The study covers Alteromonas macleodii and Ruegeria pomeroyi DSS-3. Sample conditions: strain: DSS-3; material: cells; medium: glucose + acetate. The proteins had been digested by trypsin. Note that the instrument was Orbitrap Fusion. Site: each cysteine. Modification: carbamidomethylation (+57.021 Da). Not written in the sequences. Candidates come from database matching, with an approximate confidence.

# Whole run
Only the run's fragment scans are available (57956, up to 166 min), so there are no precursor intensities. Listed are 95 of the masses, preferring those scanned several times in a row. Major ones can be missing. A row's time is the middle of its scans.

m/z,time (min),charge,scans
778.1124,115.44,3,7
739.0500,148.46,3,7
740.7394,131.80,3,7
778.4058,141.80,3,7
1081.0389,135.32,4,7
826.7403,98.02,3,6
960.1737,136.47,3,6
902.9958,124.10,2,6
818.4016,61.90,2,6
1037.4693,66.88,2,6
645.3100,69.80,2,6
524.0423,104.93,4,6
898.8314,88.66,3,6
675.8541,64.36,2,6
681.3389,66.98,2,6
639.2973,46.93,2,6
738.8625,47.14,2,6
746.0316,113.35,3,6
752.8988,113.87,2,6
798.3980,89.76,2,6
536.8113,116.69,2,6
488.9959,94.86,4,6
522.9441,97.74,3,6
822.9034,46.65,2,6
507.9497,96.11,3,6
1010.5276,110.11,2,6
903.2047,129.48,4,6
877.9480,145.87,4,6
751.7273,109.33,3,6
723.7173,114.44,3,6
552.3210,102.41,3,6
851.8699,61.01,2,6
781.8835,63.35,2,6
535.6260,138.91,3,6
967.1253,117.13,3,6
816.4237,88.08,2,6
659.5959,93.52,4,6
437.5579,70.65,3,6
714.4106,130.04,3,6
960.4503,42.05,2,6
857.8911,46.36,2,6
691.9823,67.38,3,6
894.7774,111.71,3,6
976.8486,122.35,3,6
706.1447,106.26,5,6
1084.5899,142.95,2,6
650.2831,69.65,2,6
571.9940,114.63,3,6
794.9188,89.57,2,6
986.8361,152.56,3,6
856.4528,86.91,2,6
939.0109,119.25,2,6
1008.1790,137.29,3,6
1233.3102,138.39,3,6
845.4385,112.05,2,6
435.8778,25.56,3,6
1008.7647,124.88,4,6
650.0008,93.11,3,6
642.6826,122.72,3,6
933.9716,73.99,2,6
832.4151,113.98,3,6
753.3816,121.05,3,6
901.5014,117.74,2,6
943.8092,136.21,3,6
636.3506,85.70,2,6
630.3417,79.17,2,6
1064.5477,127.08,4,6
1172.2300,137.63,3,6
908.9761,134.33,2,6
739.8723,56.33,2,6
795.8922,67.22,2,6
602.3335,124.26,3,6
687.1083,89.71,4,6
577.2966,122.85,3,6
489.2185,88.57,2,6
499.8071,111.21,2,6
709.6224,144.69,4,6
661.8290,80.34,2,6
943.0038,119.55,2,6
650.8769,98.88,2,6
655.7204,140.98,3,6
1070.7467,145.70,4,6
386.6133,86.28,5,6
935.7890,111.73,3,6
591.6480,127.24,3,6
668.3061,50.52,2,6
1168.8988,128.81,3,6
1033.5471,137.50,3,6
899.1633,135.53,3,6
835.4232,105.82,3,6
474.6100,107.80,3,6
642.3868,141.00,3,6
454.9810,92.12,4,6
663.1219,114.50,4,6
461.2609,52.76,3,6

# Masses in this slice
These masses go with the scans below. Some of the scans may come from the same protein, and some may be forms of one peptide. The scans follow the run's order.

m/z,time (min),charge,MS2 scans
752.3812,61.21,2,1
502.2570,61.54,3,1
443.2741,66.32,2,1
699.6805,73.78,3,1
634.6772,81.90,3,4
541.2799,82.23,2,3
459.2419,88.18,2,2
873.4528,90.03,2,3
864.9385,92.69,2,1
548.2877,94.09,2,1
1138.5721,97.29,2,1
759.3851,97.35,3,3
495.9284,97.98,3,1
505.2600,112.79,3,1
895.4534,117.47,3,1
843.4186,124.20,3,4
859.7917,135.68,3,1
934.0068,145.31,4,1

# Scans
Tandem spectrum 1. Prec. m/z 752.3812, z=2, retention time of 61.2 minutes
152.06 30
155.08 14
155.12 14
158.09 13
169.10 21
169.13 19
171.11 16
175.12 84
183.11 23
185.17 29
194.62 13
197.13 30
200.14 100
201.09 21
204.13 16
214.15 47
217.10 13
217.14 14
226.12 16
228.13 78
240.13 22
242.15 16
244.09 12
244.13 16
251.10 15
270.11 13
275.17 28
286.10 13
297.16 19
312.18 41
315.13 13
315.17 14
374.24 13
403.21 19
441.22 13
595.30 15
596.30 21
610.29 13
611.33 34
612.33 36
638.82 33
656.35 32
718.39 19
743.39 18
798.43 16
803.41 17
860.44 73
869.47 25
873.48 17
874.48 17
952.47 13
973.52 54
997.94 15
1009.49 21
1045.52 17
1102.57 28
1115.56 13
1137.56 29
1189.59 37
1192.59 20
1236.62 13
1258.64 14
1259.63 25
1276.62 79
Matches: {"NLSSELGFSKEHR": "99%"}
Protein: Adenylyl-sulfate kinase (sat, Q5LV02)
What each peak is:
* 158.09 = y1-17
* 171.11 = internal-LG
* 175.12 = y1
* 200.14 = a2
* 228.13 = b2
* 297.16 = b3-18
* 312.18 = y2
* 315.17 = b3
* 441.22 = y3
* 595.30 = y10^2
* 638.82 = y11^2
* 656.35 = y5
* 803.41 = y6
* 860.44 = y7
* 973.52 = y8
* 1102.57 = y9
* 1189.59 = y10
* 1192.59 = b11
* 1276.62 = y11

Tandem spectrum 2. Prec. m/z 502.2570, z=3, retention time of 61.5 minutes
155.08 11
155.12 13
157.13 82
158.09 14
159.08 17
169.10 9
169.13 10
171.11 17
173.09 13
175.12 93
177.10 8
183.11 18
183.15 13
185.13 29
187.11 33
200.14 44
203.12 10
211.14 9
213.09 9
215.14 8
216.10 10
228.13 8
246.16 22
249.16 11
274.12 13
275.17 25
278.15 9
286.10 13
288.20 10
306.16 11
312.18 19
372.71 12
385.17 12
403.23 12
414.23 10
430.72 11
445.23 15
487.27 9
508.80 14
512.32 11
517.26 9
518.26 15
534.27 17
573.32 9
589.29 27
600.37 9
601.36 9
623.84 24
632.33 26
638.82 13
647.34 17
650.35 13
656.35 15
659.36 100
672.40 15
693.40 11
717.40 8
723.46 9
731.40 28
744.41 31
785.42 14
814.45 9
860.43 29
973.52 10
Matches: {"NLSSELGFSKEHR picked at isotope +1": "99%"}
Protein: Adenylyl-sulfate kinase (sat, Q5LV02)
What each peak is:
* 158.09 = y1-17
* 175.12 = y1
* 200.14 = a2
* 228.13 = b2
* 312.18 = y2
* 385.17 = b4-17
* 430.72 = y7^2
* 487.27 = y8^2
* 638.82 = y11^2
* 656.35 = y5
* 860.43 = y7
* 973.52 = y8

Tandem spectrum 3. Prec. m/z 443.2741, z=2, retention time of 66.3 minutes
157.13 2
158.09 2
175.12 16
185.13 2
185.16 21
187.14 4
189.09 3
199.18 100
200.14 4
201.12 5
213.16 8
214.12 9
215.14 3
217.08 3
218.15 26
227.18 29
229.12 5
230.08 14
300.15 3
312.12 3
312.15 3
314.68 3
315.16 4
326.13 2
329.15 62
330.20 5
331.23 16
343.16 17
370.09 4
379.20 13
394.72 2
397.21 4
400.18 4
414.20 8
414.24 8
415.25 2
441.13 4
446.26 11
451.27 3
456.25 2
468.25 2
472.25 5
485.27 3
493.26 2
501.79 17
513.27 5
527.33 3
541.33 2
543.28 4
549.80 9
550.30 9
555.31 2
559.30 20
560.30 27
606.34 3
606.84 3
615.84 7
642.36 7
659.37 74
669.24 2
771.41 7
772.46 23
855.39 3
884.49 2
Matches: {"LLVNDIAK": "99%"}
Protein: Lipoprotein, putative (SPO1250, Q5LU10)
What each peak is:
* 157.13 = internal-IA-28
* 185.13 = internal-IA
* 185.16 = internal-LV-28
* 199.18 = a2
* 200.14 = y2-18
* 201.12 = y2-17
* 213.16 = internal-LV
* 214.12 = internal-VN
* 218.15 = y2
* 227.18 = b2
* 229.12 = internal-DI
* 230.08 = internal-ND
* 300.15 = internal-DIA
* 329.15 = internal-VND
* 331.23 = y3
* 343.16 = internal-NDI
* 414.20 = internal-NDIA
* 446.26 = y4
* 543.28 = y5-17
* 555.31 = b5
* 560.30 = y5
* 659.37 = y6
* 772.46 = y7

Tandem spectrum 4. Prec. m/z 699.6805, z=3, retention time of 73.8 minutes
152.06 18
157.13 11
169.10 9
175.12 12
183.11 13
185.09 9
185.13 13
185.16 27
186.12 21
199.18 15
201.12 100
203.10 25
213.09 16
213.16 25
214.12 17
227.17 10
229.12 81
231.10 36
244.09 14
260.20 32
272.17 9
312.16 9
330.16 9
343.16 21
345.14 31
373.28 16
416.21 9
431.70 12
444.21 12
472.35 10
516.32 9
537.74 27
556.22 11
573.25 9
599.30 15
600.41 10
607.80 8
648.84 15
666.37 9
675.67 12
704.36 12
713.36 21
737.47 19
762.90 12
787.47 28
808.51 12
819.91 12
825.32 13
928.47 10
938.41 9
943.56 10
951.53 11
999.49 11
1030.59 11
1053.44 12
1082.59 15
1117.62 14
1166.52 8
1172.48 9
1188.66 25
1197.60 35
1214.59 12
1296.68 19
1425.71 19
Matches: {"VETENVEVDNCAHQVLLK": "99%"}
Protein: Adenylyl-sulfate kinase (sat, Q5LV02)
What each peak is:
* 185.16 = internal-VL-28
* 186.12 = internal-NV-28
* 199.18 = internal-LL-28
* 201.12 = a2
* 203.10 = internal-ET-28
* 213.09 = internal-ET-18
* 213.16 = internal-VL
* 214.12 = internal-NV
* 227.17 = internal-LL
* 229.12 = b2
* 231.10 = internal-ET
* 244.09 = internal-EN
* 260.20 = y2
* 312.16 = b3-18
* 330.16 = b3
* 343.16 = internal-ENV
* 345.14 = internal-TEN
* 373.28 = y3
* 444.21 = internal-TENV
* 472.35 = y4
* 556.22 = b5-17
* 573.25 = b5
* 599.30 = y10^2
* 600.41 = y5
* 648.84 = y11^2
* 704.36 = y12-18^2
* 713.36 = y12^2
* 737.47 = y6
* 762.90 = y13^2
* 808.51 = y7
* 819.91 = y14^2
* 999.49 = y17^2
* 1082.59 = y9
* 1197.60 = y10
* 1296.68 = y11
* 1425.71 = y12

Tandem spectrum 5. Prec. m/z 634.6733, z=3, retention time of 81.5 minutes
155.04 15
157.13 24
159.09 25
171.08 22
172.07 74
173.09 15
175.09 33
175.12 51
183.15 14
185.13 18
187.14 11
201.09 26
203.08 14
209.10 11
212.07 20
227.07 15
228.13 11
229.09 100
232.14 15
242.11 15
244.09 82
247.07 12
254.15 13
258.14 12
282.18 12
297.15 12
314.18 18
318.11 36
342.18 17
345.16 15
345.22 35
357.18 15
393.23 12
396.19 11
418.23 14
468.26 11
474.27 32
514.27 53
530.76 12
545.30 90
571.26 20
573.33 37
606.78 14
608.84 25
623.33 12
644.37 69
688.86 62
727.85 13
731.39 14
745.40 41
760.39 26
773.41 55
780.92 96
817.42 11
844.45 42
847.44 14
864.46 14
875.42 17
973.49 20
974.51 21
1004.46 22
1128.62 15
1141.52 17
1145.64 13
Matches: {"NGGIAICAPIAPYATTRR": "99%"}
Protein: Adenylyl-sulfate kinase (sat, Q5LV02)
What each peak is:
* 155.04 = b2-17
* 172.07 = b2
* 175.12 = y1
* 212.07 = b3-17
* 228.13 = internal-GGI
* 229.09 = b3
* 282.18 = internal-API
* 342.18 = b4
* 345.16 = internal-AIC
* 396.19 = b5-17
* 468.26 = y8^2
* 573.33 = y10^2
* 608.84 = y11^2
* 688.86 = y12^2
* 745.40 = y13^2
* 780.92 = y14^2
* 847.44 = y7-17
* 864.46 = y7
* 1128.62 = y10-17
* 1145.64 = y10
Apparently also in the isolation window: DQIKNFGQEAEVAEIGR [z=3] - y2 232.14, b2 244.09, y3 345.22, b3 357.18, y4 474.27, y5 545.30, y6 644.37, y7 773.41, y8 844.45, y9 973.49

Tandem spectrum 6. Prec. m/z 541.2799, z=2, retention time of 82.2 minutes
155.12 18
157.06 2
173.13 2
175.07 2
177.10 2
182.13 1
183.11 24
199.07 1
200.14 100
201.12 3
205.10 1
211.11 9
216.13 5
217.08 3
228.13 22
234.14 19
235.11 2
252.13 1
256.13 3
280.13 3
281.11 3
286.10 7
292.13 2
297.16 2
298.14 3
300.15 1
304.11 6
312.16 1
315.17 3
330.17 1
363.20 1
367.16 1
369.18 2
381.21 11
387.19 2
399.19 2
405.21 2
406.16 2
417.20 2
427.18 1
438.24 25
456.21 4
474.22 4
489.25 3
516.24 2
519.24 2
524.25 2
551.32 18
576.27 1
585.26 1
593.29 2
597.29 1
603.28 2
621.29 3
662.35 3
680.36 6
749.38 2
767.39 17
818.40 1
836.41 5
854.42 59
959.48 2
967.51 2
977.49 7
Compared with scan 1, the neutral mass is about 422.20 Da lighter. Shared peaks include that scan's b2 and b3. Moved by the same mass: that scan's y5 to 234.14 (y2 here), y6 to 381.21 (y3 here), y7 to 438.24 (y4 here), y8 to 551.32 (y5 here), y9 to 680.36 (y6 here).
Matches: {"NLSSELGFSK": "99%"}
Protein: Adenylyl-sulfate kinase (sat, Q5LV02)
What each peak is:
* 157.06 = internal-SS-18
* 173.13 = internal-LS-28
* 175.07 = internal-SS
* 177.10 = internal-GF-28
* 183.11 = internal-LS-18
* 199.07 = internal-SE-18
* 200.14 = a2
* 201.12 = internal-LS
* 205.10 = internal-GF
* 211.11 = b2-17
* 216.13 = y2-18
* 217.08 = internal-SE
* 228.13 = b2
* 234.14 = y2
* 235.11 = internal-FS
* 286.10 = internal-SSE-18
* 292.13 = internal-GFS
* 297.16 = b3-18
* 298.14 = b3-17
* 300.15 = internal-ELG
* 304.11 = internal-SSE
* 312.16 = internal-SEL-18
* 315.17 = b3
* 330.17 = internal-SEL
* 363.20 = y3-18
* 381.21 = y3
* 387.19 = internal-SELG
* 405.21 = internal-LGFS
* 417.20 = internal-LSSE
* 438.24 = y4
* 551.32 = y5
* 662.35 = y6-18
* 680.36 = y6
* 749.38 = y7-18
* 767.39 = y7
* 836.41 = y8-18
* 854.42 = y8
* 967.51 = y9

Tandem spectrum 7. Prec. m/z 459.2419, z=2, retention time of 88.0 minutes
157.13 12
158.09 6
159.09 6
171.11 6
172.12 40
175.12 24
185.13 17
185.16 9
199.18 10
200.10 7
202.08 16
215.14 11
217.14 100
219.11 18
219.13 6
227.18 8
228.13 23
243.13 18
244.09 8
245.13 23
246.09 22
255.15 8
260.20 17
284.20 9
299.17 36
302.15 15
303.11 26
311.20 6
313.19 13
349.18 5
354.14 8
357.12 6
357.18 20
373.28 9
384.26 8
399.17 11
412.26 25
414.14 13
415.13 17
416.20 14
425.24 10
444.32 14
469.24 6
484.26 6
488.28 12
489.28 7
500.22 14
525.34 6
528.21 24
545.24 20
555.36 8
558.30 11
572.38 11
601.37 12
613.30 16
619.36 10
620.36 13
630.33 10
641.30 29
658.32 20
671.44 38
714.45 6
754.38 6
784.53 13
Matches: {"LENMGLIAG": "95%"}
Protein: Adenylyl-sulfate kinase (sat, Q5LV02)
What each peak is:
* 215.14 = a2
* 243.13 = b2
* 357.18 = b3
* 528.21 = b5-17
* 545.24 = b5
* 630.33 = a6
* 641.30 = b6-17
* 658.32 = b6
* 754.38 = b7-17
Apparently also in the isolation window: MLVQAILK [z=2] - b2 245.13, y2 260.20, y3 373.28, y4 444.32, y5 572.38, y6 671.44, y7 784.53

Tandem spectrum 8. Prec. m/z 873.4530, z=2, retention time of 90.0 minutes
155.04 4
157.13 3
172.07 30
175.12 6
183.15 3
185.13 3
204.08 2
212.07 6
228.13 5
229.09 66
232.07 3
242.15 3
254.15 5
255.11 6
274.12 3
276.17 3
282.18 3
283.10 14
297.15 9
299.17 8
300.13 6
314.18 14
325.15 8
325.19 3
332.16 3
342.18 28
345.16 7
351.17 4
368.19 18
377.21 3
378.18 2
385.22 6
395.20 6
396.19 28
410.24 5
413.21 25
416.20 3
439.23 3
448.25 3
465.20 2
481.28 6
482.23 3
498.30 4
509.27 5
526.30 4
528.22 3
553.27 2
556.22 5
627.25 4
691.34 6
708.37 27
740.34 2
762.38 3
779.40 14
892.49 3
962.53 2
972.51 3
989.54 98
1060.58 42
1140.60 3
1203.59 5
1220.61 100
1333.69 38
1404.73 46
Compared with scan 5, this peptide measures about 156.11 Da lighter. Shared peaks include that scan's b2, b3, b4 and y1. Shifted by that mass: scan 5's y7 to 708.37 (y6 here), y10 to 989.54 (y9 here).
Matches: {"NGGIAICAPIAPYATTR": "99%"}
Protein: Adenylyl-sulfate kinase (sat, Q5LV02)
What each peak is:
* 155.04 = b2-17
* 157.13 = internal-IA-28
* 172.07 = b2
* 175.12 = y1
* 185.13 = internal-IA
* 204.08 = internal-CA-28
* 212.07 = b3-17
* 228.13 = internal-GGI
* 229.09 = b3
* 232.07 = internal-CA
* 242.15 = internal-GIA
* 274.12 = internal-IC
* 276.17 = y2
* 282.18 = internal-API
* 299.17 = internal-GGIA
* 314.18 = a4
* 325.15 = b4-17
* 332.16 = internal-APY
* 342.18 = b4
* 345.16 = internal-AIC
* 377.21 = y3
* 385.22 = a5
* 395.20 = b5-18
* 396.19 = b5-17
* 413.21 = b5
* 416.20 = internal-AICA
* 448.25 = y4
* 498.30 = a6
* 509.27 = b6-17
* 526.30 = b6
* 691.34 = y6-17
* 708.37 = y6
* 740.34 = b8-17
* 762.38 = y7-17
* 779.40 = y7
* 892.49 = y8
* 972.51 = y9-17
* 989.54 = y9
* 1060.58 = y10
* 1203.59 = y11-17
* 1220.61 = y11
* 1333.69 = y12
* 1404.73 = y13

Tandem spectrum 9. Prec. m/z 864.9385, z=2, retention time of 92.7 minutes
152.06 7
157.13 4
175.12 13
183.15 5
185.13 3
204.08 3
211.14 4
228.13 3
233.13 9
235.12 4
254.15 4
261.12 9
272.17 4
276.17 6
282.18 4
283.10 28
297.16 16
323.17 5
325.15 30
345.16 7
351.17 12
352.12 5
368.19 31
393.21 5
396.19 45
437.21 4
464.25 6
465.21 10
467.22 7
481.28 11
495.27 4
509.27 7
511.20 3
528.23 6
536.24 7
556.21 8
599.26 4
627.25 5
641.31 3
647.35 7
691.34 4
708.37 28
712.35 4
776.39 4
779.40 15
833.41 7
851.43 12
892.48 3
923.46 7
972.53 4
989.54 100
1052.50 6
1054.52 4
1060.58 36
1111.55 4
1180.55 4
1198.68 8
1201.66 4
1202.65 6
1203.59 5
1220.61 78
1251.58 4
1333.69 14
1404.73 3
Compared with scan 8, the neutral mass is about 17.03 Da lighter. The peaks in common include that scan's y6, y7, y8, y9, y10, y11, y12 and y13. Shifted by that mass: scan 8's b4 to 325.15, b5 to 396.19, b6 to 509.27.
Matches: {"N(-nh3)GGIAICAPIAPYATTR": "70%"}
Protein: Adenylyl-sulfate kinase (sat, Q5LV02), if the peptide is right
What each peak is:
* 157.13 = internal-IA-28
* 175.12 = y1
* 183.15 = internal-PI-28
* 185.13 = internal-IA
* 211.14 = internal-PI
* 228.13 = internal-GGI
* 233.13 = internal-PY-28
* 261.12 = internal-PY
* 276.17 = y2
* 282.18 = internal-API
* 297.16 = a4
* 325.15 = b4
* 345.16 = internal-AIC
* 368.19 = a5
* 396.19 = b5
* 481.28 = a6
* 495.27 = y9^2
* 509.27 = b6
* 691.34 = y6-17
* 708.37 = y6
* 779.40 = y7
* 892.48 = y8
* 989.54 = y9
* 1060.58 = y10
* 1220.61 = y11
* 1333.69 = y12
* 1404.73 = y13

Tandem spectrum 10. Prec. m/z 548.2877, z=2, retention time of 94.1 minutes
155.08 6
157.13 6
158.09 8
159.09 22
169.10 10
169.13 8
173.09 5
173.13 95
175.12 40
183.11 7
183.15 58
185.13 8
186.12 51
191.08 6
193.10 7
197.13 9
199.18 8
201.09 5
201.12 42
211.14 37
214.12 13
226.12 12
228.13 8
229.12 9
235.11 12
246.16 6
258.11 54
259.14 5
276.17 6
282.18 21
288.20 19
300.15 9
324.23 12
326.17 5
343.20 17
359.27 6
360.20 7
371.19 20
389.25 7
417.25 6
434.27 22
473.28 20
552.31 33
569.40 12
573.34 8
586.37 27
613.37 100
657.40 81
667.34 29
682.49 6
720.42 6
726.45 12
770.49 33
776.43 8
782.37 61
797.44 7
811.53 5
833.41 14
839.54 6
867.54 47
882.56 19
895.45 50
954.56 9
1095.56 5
Matches: {"SLIDDYLTR": "99%"}
Protein: Ribosomal RNA large subunit methyltransferase H (rlmH, Q5LX20)
What each peak is:
* 158.09 = y1-17
* 173.13 = a2
* 175.12 = y1
* 183.11 = b2-18
* 201.12 = b2
* 259.14 = y2-17
* 276.17 = y2
* 389.25 = y3
* 552.31 = y4
* 667.34 = y5
* 782.37 = y6
* 895.45 = y7
Apparently also in the isolation window: AGVPLALLNAR [z=2] - b3 228.13, y2 246.16, y3 360.20, y4 473.28, y5 586.37, y6 657.40, y7 770.49, y8 867.54

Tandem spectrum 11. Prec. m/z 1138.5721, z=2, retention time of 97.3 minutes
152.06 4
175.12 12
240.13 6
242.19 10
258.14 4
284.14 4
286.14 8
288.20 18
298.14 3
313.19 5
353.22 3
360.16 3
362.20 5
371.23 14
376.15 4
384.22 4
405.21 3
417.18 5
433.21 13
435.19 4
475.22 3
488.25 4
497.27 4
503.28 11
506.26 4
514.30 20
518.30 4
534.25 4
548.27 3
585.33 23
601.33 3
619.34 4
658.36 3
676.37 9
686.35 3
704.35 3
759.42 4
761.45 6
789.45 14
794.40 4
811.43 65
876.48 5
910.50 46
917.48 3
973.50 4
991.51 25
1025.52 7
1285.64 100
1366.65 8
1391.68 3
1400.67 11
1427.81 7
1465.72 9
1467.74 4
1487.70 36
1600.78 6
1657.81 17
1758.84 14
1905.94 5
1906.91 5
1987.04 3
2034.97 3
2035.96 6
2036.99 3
Matches: {"IKEFTGISDPYDVPEAPELR": "99%"}
Protein: Adenylyl-sulfate kinase (sat, Q5LV02)
What each peak is:
* 175.12 = y1
* 240.13 = internal-KE-18
* 242.19 = b2
* 258.14 = internal-KE
* 288.20 = y2
* 298.14 = internal-PEA
* 353.22 = b3-18
* 371.23 = b3
* 376.15 = internal-DPY
* 405.21 = internal-KEF
* 435.19 = internal-EFTG
* 475.22 = internal-PYDV
* 497.27 = y4-17
* 506.26 = internal-KEFT
* 514.30 = y4
* 518.30 = b4
* 585.33 = y5
* 601.33 = b5-18
* 619.34 = b5
* 658.36 = b6-18
* 676.37 = b6
* 761.45 = a7
* 789.45 = b7
* 794.40 = y7-17
* 811.43 = y7
* 876.48 = b8
* 910.50 = y8
* 973.50 = b9-18
* 991.51 = b9
* 1025.52 = y9
* 1285.64 = y11
* 1366.65 = b12
* 1400.67 = y12
* 1465.72 = b13
* 1487.70 = y13
* 1600.78 = y14
* 1657.81 = y15
* 1758.84 = y16
* 2034.97 = y18
* 2035.96 = y18+i

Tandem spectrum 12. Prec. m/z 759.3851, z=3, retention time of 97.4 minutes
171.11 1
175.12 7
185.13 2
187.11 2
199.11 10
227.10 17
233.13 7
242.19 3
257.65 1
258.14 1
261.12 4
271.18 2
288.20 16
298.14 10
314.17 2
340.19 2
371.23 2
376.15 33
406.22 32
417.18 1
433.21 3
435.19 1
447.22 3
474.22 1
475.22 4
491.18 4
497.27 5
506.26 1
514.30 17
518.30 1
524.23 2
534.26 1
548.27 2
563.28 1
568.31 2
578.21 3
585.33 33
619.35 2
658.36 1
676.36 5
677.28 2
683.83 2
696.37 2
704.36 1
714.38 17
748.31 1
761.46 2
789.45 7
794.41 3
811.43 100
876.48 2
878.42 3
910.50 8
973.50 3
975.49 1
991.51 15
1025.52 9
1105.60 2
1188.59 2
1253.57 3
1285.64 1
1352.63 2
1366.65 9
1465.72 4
The same neutral mass as scan 11, at another charge and at about the same time. Shared peaks include that scan's y1, y2, y4, y5, y7, y8, y9 and y11.
Matches: {"IKEFTGISDPYDVPEAPELR": "99%"}
Protein: Adenylyl-sulfate kinase (sat, Q5LV02)
What each peak is:
* 171.11 = internal-GI
* 175.12 = y1
* 199.11 = internal-PE-28
* 227.10 = internal-PE
* 233.13 = internal-PY-28
* 242.19 = b2
* 257.65 = y4^2
* 258.14 = internal-KE
* 261.12 = internal-PY
* 271.18 = y2-17
* 288.20 = y2
* 298.14 = internal-PEA
* 340.19 = internal-PEL
* 371.23 = b3
* 376.15 = internal-DPY
* 406.22 = y7^2
* 435.19 = internal-EFTG
* 475.22 = internal-PYDV
* 491.18 = internal-DPYD
* 497.27 = y4-17
* 514.30 = y4
* 518.30 = b4
* 524.23 = internal-PEAPE
* 568.31 = y5-17
* 585.33 = y5
* 619.35 = b5
* 658.36 = b6-18
* 676.36 = b6
* 683.83 = b12^2
* 696.37 = y6-18
* 714.38 = y6
* 761.46 = a7
* 789.45 = b7
* 794.41 = y7-17
* 811.43 = y7
* 876.48 = b8
* 910.50 = y8
* 973.50 = b9-18
* 991.51 = b9
* 1025.52 = y9
* 1188.59 = y10
* 1285.64 = y11
* 1366.65 = b12
* 1465.72 = b13

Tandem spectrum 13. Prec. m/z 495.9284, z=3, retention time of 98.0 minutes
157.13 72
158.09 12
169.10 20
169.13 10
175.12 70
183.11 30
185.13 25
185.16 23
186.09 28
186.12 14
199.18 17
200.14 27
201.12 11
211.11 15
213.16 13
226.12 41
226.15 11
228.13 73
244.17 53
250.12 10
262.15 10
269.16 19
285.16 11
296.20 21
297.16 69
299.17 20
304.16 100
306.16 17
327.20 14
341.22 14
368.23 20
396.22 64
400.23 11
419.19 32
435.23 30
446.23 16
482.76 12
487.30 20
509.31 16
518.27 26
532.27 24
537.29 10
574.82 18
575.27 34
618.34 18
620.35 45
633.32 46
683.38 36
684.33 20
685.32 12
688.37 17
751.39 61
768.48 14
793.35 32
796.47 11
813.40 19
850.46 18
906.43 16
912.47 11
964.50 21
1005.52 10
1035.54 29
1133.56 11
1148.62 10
Matches: {"ALPAGAVLCTLDER": "99%"}
Protein: Ribosomal RNA large subunit methyltransferase H (rlmH, Q5LX20)
What each peak is:
* 157.13 = a2
* 158.09 = y1-17
* 175.12 = y1
* 185.13 = b2
* 226.12 = internal-PAG
* 228.13 = internal-GAV
* 297.16 = internal-PAGA
* 299.17 = internal-AGAV
* 304.16 = y2
* 341.22 = internal-GAVL
* 396.22 = internal-PAGAV
* 419.19 = y3
* 509.31 = internal-PAGAVL
* 532.27 = y4
* 633.32 = y5
* 793.35 = y6
* 906.43 = y7
* 1133.56 = y10
Apparently also in the isolation window: DRLALNIIEAAER [z=3] - y4 446.23, y5 575.27, b6 683.38, y6 688.37, b7 796.47

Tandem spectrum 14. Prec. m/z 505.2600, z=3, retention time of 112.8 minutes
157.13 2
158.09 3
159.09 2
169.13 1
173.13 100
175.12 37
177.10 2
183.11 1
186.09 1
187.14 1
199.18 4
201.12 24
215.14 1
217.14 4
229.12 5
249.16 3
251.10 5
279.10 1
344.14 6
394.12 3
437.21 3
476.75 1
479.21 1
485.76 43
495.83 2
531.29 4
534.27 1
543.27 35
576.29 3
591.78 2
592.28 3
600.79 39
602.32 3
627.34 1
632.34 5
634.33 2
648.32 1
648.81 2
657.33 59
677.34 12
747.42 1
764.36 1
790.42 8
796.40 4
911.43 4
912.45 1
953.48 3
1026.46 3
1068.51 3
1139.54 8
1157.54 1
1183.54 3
Matches: {"SLIDDYLTRFDR": "99%"}
Protein: Ribosomal RNA large subunit methyltransferase H (rlmH, Q5LX20)
What each peak is:
* 158.09 = y1-17
* 173.13 = a2
* 175.12 = y1
* 183.11 = b2-18
* 187.14 = internal-LT-28
* 201.12 = b2
* 215.14 = internal-LT
* 229.12 = internal-ID
* 251.10 = internal-DY-28
* 279.10 = internal-DY
* 344.14 = internal-IDD
* 394.12 = internal-DDY
* 437.21 = y3
* 476.75 = y7-18^2
* 485.76 = y7^2
* 534.27 = y8-18^2
* 543.27 = y8^2
* 576.29 = y4-17
* 591.78 = y9-18^2
* 600.79 = y9^2
* 648.32 = y10-18^2
* 648.81 = y10-17^2
* 657.33 = y10^2
* 677.34 = y5-17
* 790.42 = y6-17
* 953.48 = y7-17
* 1068.51 = y8-17
* 1183.54 = y9-17

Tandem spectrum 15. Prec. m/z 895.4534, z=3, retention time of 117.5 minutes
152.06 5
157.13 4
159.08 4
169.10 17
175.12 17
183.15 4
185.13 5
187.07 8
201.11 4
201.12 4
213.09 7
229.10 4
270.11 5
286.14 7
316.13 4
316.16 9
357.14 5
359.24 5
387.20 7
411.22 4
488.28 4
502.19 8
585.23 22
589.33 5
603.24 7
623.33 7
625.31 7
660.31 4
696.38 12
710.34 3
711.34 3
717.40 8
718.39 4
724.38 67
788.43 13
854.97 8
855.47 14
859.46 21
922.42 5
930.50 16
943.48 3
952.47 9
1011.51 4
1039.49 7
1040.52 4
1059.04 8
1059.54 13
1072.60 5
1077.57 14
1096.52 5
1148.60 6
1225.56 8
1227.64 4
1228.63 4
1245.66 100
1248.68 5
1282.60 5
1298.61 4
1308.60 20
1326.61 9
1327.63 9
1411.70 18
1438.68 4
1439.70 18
Matches: {"RFSYAVPMSGETIPAFAAAQTEALR": "99%"}
Protein: Lipoprotein, putative (SPO1250, Q5LU10)
What each peak is:
* 157.13 = internal-AL-28
* 159.08 = internal-GE-28
* 169.10 = internal-PA
* 175.12 = y1
* 185.13 = internal-AL
* 187.07 = internal-GE
* 201.11 = internal-PM-28
* 229.10 = internal-PM
* 316.13 = internal-PMS
* 316.16 = internal-PAF
* 359.24 = y3
* 387.20 = internal-PAFA
* 411.22 = b7^2
* 488.28 = y4
* 502.19 = internal-PMSGE
* 589.33 = y5
* 603.24 = internal-PMSGET
* 623.33 = y12^2
* 625.31 = b5
* 696.38 = a6
* 717.40 = y6
* 724.38 = b6
* 788.43 = y7
* 859.46 = y8
* 930.50 = y9
* 952.47 = b8
* 1011.51 = a9
* 1039.49 = b9
* 1077.57 = y10
* 1096.52 = b10
* 1148.60 = y11
* 1225.56 = b11
* 1227.64 = y12-18
* 1228.63 = y12-17
* 1245.66 = y12
* 1308.60 = b12-18
* 1326.61 = b12
* 1411.70 = a13
* 1439.70 = b13

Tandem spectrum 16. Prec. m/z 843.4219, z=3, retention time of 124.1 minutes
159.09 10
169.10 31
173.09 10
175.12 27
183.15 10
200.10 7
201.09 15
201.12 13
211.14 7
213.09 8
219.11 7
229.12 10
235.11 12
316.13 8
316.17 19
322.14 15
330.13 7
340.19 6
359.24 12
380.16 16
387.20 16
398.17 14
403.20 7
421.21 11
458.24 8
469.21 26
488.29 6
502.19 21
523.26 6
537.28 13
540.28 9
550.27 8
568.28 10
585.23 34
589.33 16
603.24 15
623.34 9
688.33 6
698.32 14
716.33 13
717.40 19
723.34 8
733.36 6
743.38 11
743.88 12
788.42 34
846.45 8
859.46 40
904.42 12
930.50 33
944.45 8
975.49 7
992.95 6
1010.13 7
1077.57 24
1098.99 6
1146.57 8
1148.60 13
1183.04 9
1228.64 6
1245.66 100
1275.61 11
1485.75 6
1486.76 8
Against scan 15, this peptide measures about 156.09 Da lighter. The peaks in common include that scan's y6, y7, y8, y9, y10, y11, y12 and y12^2. Moved by the same mass: that scan's b5 to 469.21 (b4 here), b6 to 568.28 (b5 here).
Matches: {"FSYAVPMSGETIPAFAAAQTEALR": "99%"}
Protein: Lipoprotein, putative (SPO1250, Q5LU10)
What each peak is:
* 169.10 = internal-PA
* 173.09 = internal-EA-28
* 175.12 = y1
* 183.15 = internal-IP-28
* 200.10 = internal-AQ
* 201.09 = internal-EA
* 211.14 = internal-IP
* 219.11 = internal-AF
* 235.11 = b2
* 316.13 = internal-PMS
* 316.17 = internal-PAF
* 322.14 = internal-SYA
* 359.24 = y3
* 380.16 = b3-18
* 387.20 = internal-PAFA
* 398.17 = b3
* 421.21 = internal-SYAV
* 458.24 = internal-PAFAA
* 469.21 = b4
* 488.29 = y4
* 502.19 = internal-PMSGE
* 540.28 = a5
* 550.27 = b5-18
* 568.28 = b5
* 589.33 = y5
* 603.24 = internal-PMSGET
* 623.34 = y12^2
* 717.40 = y6
* 788.42 = y7
* 859.46 = y8
* 930.50 = y9
* 1077.57 = y10
* 1148.60 = y11
* 1228.64 = y12-17
* 1245.66 = y12
Apparently also in the isolation window: KAPIENWIQLAMDR [z=2] - y6 733.36, y7 846.45, y9 1146.57, y10 1275.61, y12 1485.75

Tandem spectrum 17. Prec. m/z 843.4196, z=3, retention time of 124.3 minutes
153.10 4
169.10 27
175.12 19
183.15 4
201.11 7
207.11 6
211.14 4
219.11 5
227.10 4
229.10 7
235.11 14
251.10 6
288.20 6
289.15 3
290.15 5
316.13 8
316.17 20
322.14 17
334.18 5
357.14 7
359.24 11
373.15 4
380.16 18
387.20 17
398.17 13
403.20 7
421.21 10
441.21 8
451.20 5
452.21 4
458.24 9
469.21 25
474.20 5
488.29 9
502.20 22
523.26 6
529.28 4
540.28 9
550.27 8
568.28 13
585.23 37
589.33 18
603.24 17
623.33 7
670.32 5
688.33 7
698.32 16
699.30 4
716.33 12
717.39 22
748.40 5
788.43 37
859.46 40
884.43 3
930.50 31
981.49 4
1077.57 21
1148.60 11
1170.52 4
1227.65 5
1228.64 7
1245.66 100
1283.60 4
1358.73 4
The same precursor as scan 16 and at about the same time. Recurring here: that scan's y6, y7, y8, y9, y10, y11, y12 and y12^2.
Matches: {"FSYAVPMSGETIPAFAAAQTEALR": "99%"}
Protein: Lipoprotein, putative (SPO1250, Q5LU10)
What each peak is:
* 169.10 = internal-PA
* 175.12 = y1
* 183.15 = internal-IP-28
* 201.11 = internal-PM-28
* 207.11 = a2
* 211.14 = internal-IP
* 219.11 = internal-AF
* 229.10 = internal-PM
* 235.11 = b2
* 251.10 = internal-SY
* 288.20 = y2
* 290.15 = internal-AFA
* 316.13 = internal-PMS
* 316.17 = internal-PAF
* 322.14 = internal-SYA
* 334.18 = internal-YAV
* 359.24 = y3
* 373.15 = internal-PMSG
* 380.16 = b3-18
* 387.20 = internal-PAFA
* 398.17 = b3
* 421.21 = internal-SYAV
* 441.21 = a4
* 451.20 = b4-18
* 458.24 = internal-PAFAA
* 469.21 = b4
* 488.29 = y4
* 502.20 = internal-PMSGE
* 529.28 = internal-PAFAAA
* 540.28 = a5
* 550.27 = b5-18
* 568.28 = b5
* 589.33 = y5
* 603.24 = internal-PMSGET
* 623.33 = y12^2
* 717.39 = y6
* 788.43 = y7
* 859.46 = y8
* 930.50 = y9
* 1077.57 = y10
* 1148.60 = y11
* 1170.52 = b11
* 1227.65 = y12-18
* 1228.64 = y12-17
* 1245.66 = y12
* 1283.60 = b12
* 1358.73 = y13

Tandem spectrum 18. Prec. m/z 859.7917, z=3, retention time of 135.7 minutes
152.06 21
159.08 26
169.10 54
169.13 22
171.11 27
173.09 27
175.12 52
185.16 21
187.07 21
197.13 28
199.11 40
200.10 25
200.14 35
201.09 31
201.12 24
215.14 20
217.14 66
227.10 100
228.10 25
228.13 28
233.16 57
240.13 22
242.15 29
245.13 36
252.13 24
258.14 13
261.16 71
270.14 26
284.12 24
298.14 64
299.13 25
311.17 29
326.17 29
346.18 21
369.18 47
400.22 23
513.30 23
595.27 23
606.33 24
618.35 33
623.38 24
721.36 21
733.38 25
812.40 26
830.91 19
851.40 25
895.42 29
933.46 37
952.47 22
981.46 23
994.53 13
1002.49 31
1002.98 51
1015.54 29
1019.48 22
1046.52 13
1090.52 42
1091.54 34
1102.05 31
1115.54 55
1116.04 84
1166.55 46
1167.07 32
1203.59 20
Matches: no peptide assigned

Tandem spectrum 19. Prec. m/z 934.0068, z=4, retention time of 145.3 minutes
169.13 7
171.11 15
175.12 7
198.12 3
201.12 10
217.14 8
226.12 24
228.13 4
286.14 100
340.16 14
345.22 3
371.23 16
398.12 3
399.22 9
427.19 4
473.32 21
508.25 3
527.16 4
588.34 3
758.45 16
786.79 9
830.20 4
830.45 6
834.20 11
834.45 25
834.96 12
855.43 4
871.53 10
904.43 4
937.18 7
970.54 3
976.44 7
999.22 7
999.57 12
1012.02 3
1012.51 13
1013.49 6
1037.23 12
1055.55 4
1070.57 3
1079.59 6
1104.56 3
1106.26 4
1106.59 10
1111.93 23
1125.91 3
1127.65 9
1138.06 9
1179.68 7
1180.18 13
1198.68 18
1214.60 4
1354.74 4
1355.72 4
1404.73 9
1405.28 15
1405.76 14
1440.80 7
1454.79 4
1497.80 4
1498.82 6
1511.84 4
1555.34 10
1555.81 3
Matches: {"VADLPQNSVTSFDLRPAPAQLAEIAQQLGLDGLRK picked at isotope +1": "90%"}
Protein: DUF177 domain-containing protein (SPO2491, Q5LQJ8)
What each peak is:
* 171.11 = b2
* 198.12 = internal-PQ-28
* 201.12 = internal-VT
* 226.12 = internal-PQ
* 286.14 = b3
* 340.16 = internal-PQN
* 371.23 = a4
* 399.22 = b4
* 427.19 = internal-PQNS
* 473.32 = y4
* 588.34 = y5
* 758.45 = y7
* 786.79 = y22^3
* 871.53 = y8
* 1079.59 = y30^3
* 1111.93 = y31^3
* 1127.65 = y10
* 1179.68 = y22^2
* 1180.18 = y22^2+i
* 1198.68 = y11
* 1440.80 = y13
* 1497.80 = y28^2
* 1511.84 = y14

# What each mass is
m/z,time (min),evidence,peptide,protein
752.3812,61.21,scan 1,NLSSELGFSKEHR,sat
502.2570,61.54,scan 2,NLSSELGFSKEHR picked at isotope +1,sat
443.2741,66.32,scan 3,LLVNDIAK,"Lipoprotein, putative (Q5LU10)"
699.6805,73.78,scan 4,VETENVEVDNCAHQVLLK,sat
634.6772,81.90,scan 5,NGGIAICAPIAPYATTRR,sat
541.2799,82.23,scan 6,NLSSELGFSK,sat
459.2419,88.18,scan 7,LENMGLIAG,sat
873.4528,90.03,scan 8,NGGIAICAPIAPYATTR,sat
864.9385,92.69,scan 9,N(-nh3)GGIAICAPIAPYATTR (uncertain),"sat, if the peptide is right"
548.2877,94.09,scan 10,SLIDDYLTR,rlmH
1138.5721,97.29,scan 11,IKEFTGISDPYDVPEAPELR,sat
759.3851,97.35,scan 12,IKEFTGISDPYDVPEAPELR,sat
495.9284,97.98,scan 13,ALPAGAVLCTLDER,rlmH
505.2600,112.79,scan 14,SLIDDYLTRFDR,rlmH
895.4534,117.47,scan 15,RFSYAVPMSGETIPAFAAAQTEALR,"Lipoprotein, putative (Q5LU10)"
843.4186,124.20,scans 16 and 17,FSYAVPMSGETIPAFAAAQTEALR,"Lipoprotein, putative (Q5LU10)"
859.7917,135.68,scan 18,not assigned,-
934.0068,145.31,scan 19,VADLPQNSVTSFDLRPAPAQLAEIAQQLGLDGLRK picked at isotope +1,DUF177 domain-containing protein (Q5LQJ8)

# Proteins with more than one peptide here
- Scans 1, 2, 4, 5, 6, 7, 8, 11 and 12: 7 peptides of Adenylyl-sulfate kinase (sat, Q5LV02). These scans cover residues 436-448, 465-482 and 523-569 of its 569 residues. Scan 9 may belong here too.
- Scans 3, 15, 16 and 17: 3 peptides of Lipoprotein, putative (SPO1250, Q5LU10). These scans cover residues 148-180 of its 185 residues.
- Scans 10, 13 and 14: 3 peptides of Ribosomal RNA large subunit methyltransferase H (rlmH, Q5LX20). These scans cover residues 18-29 and 62-75 of its 156 residues.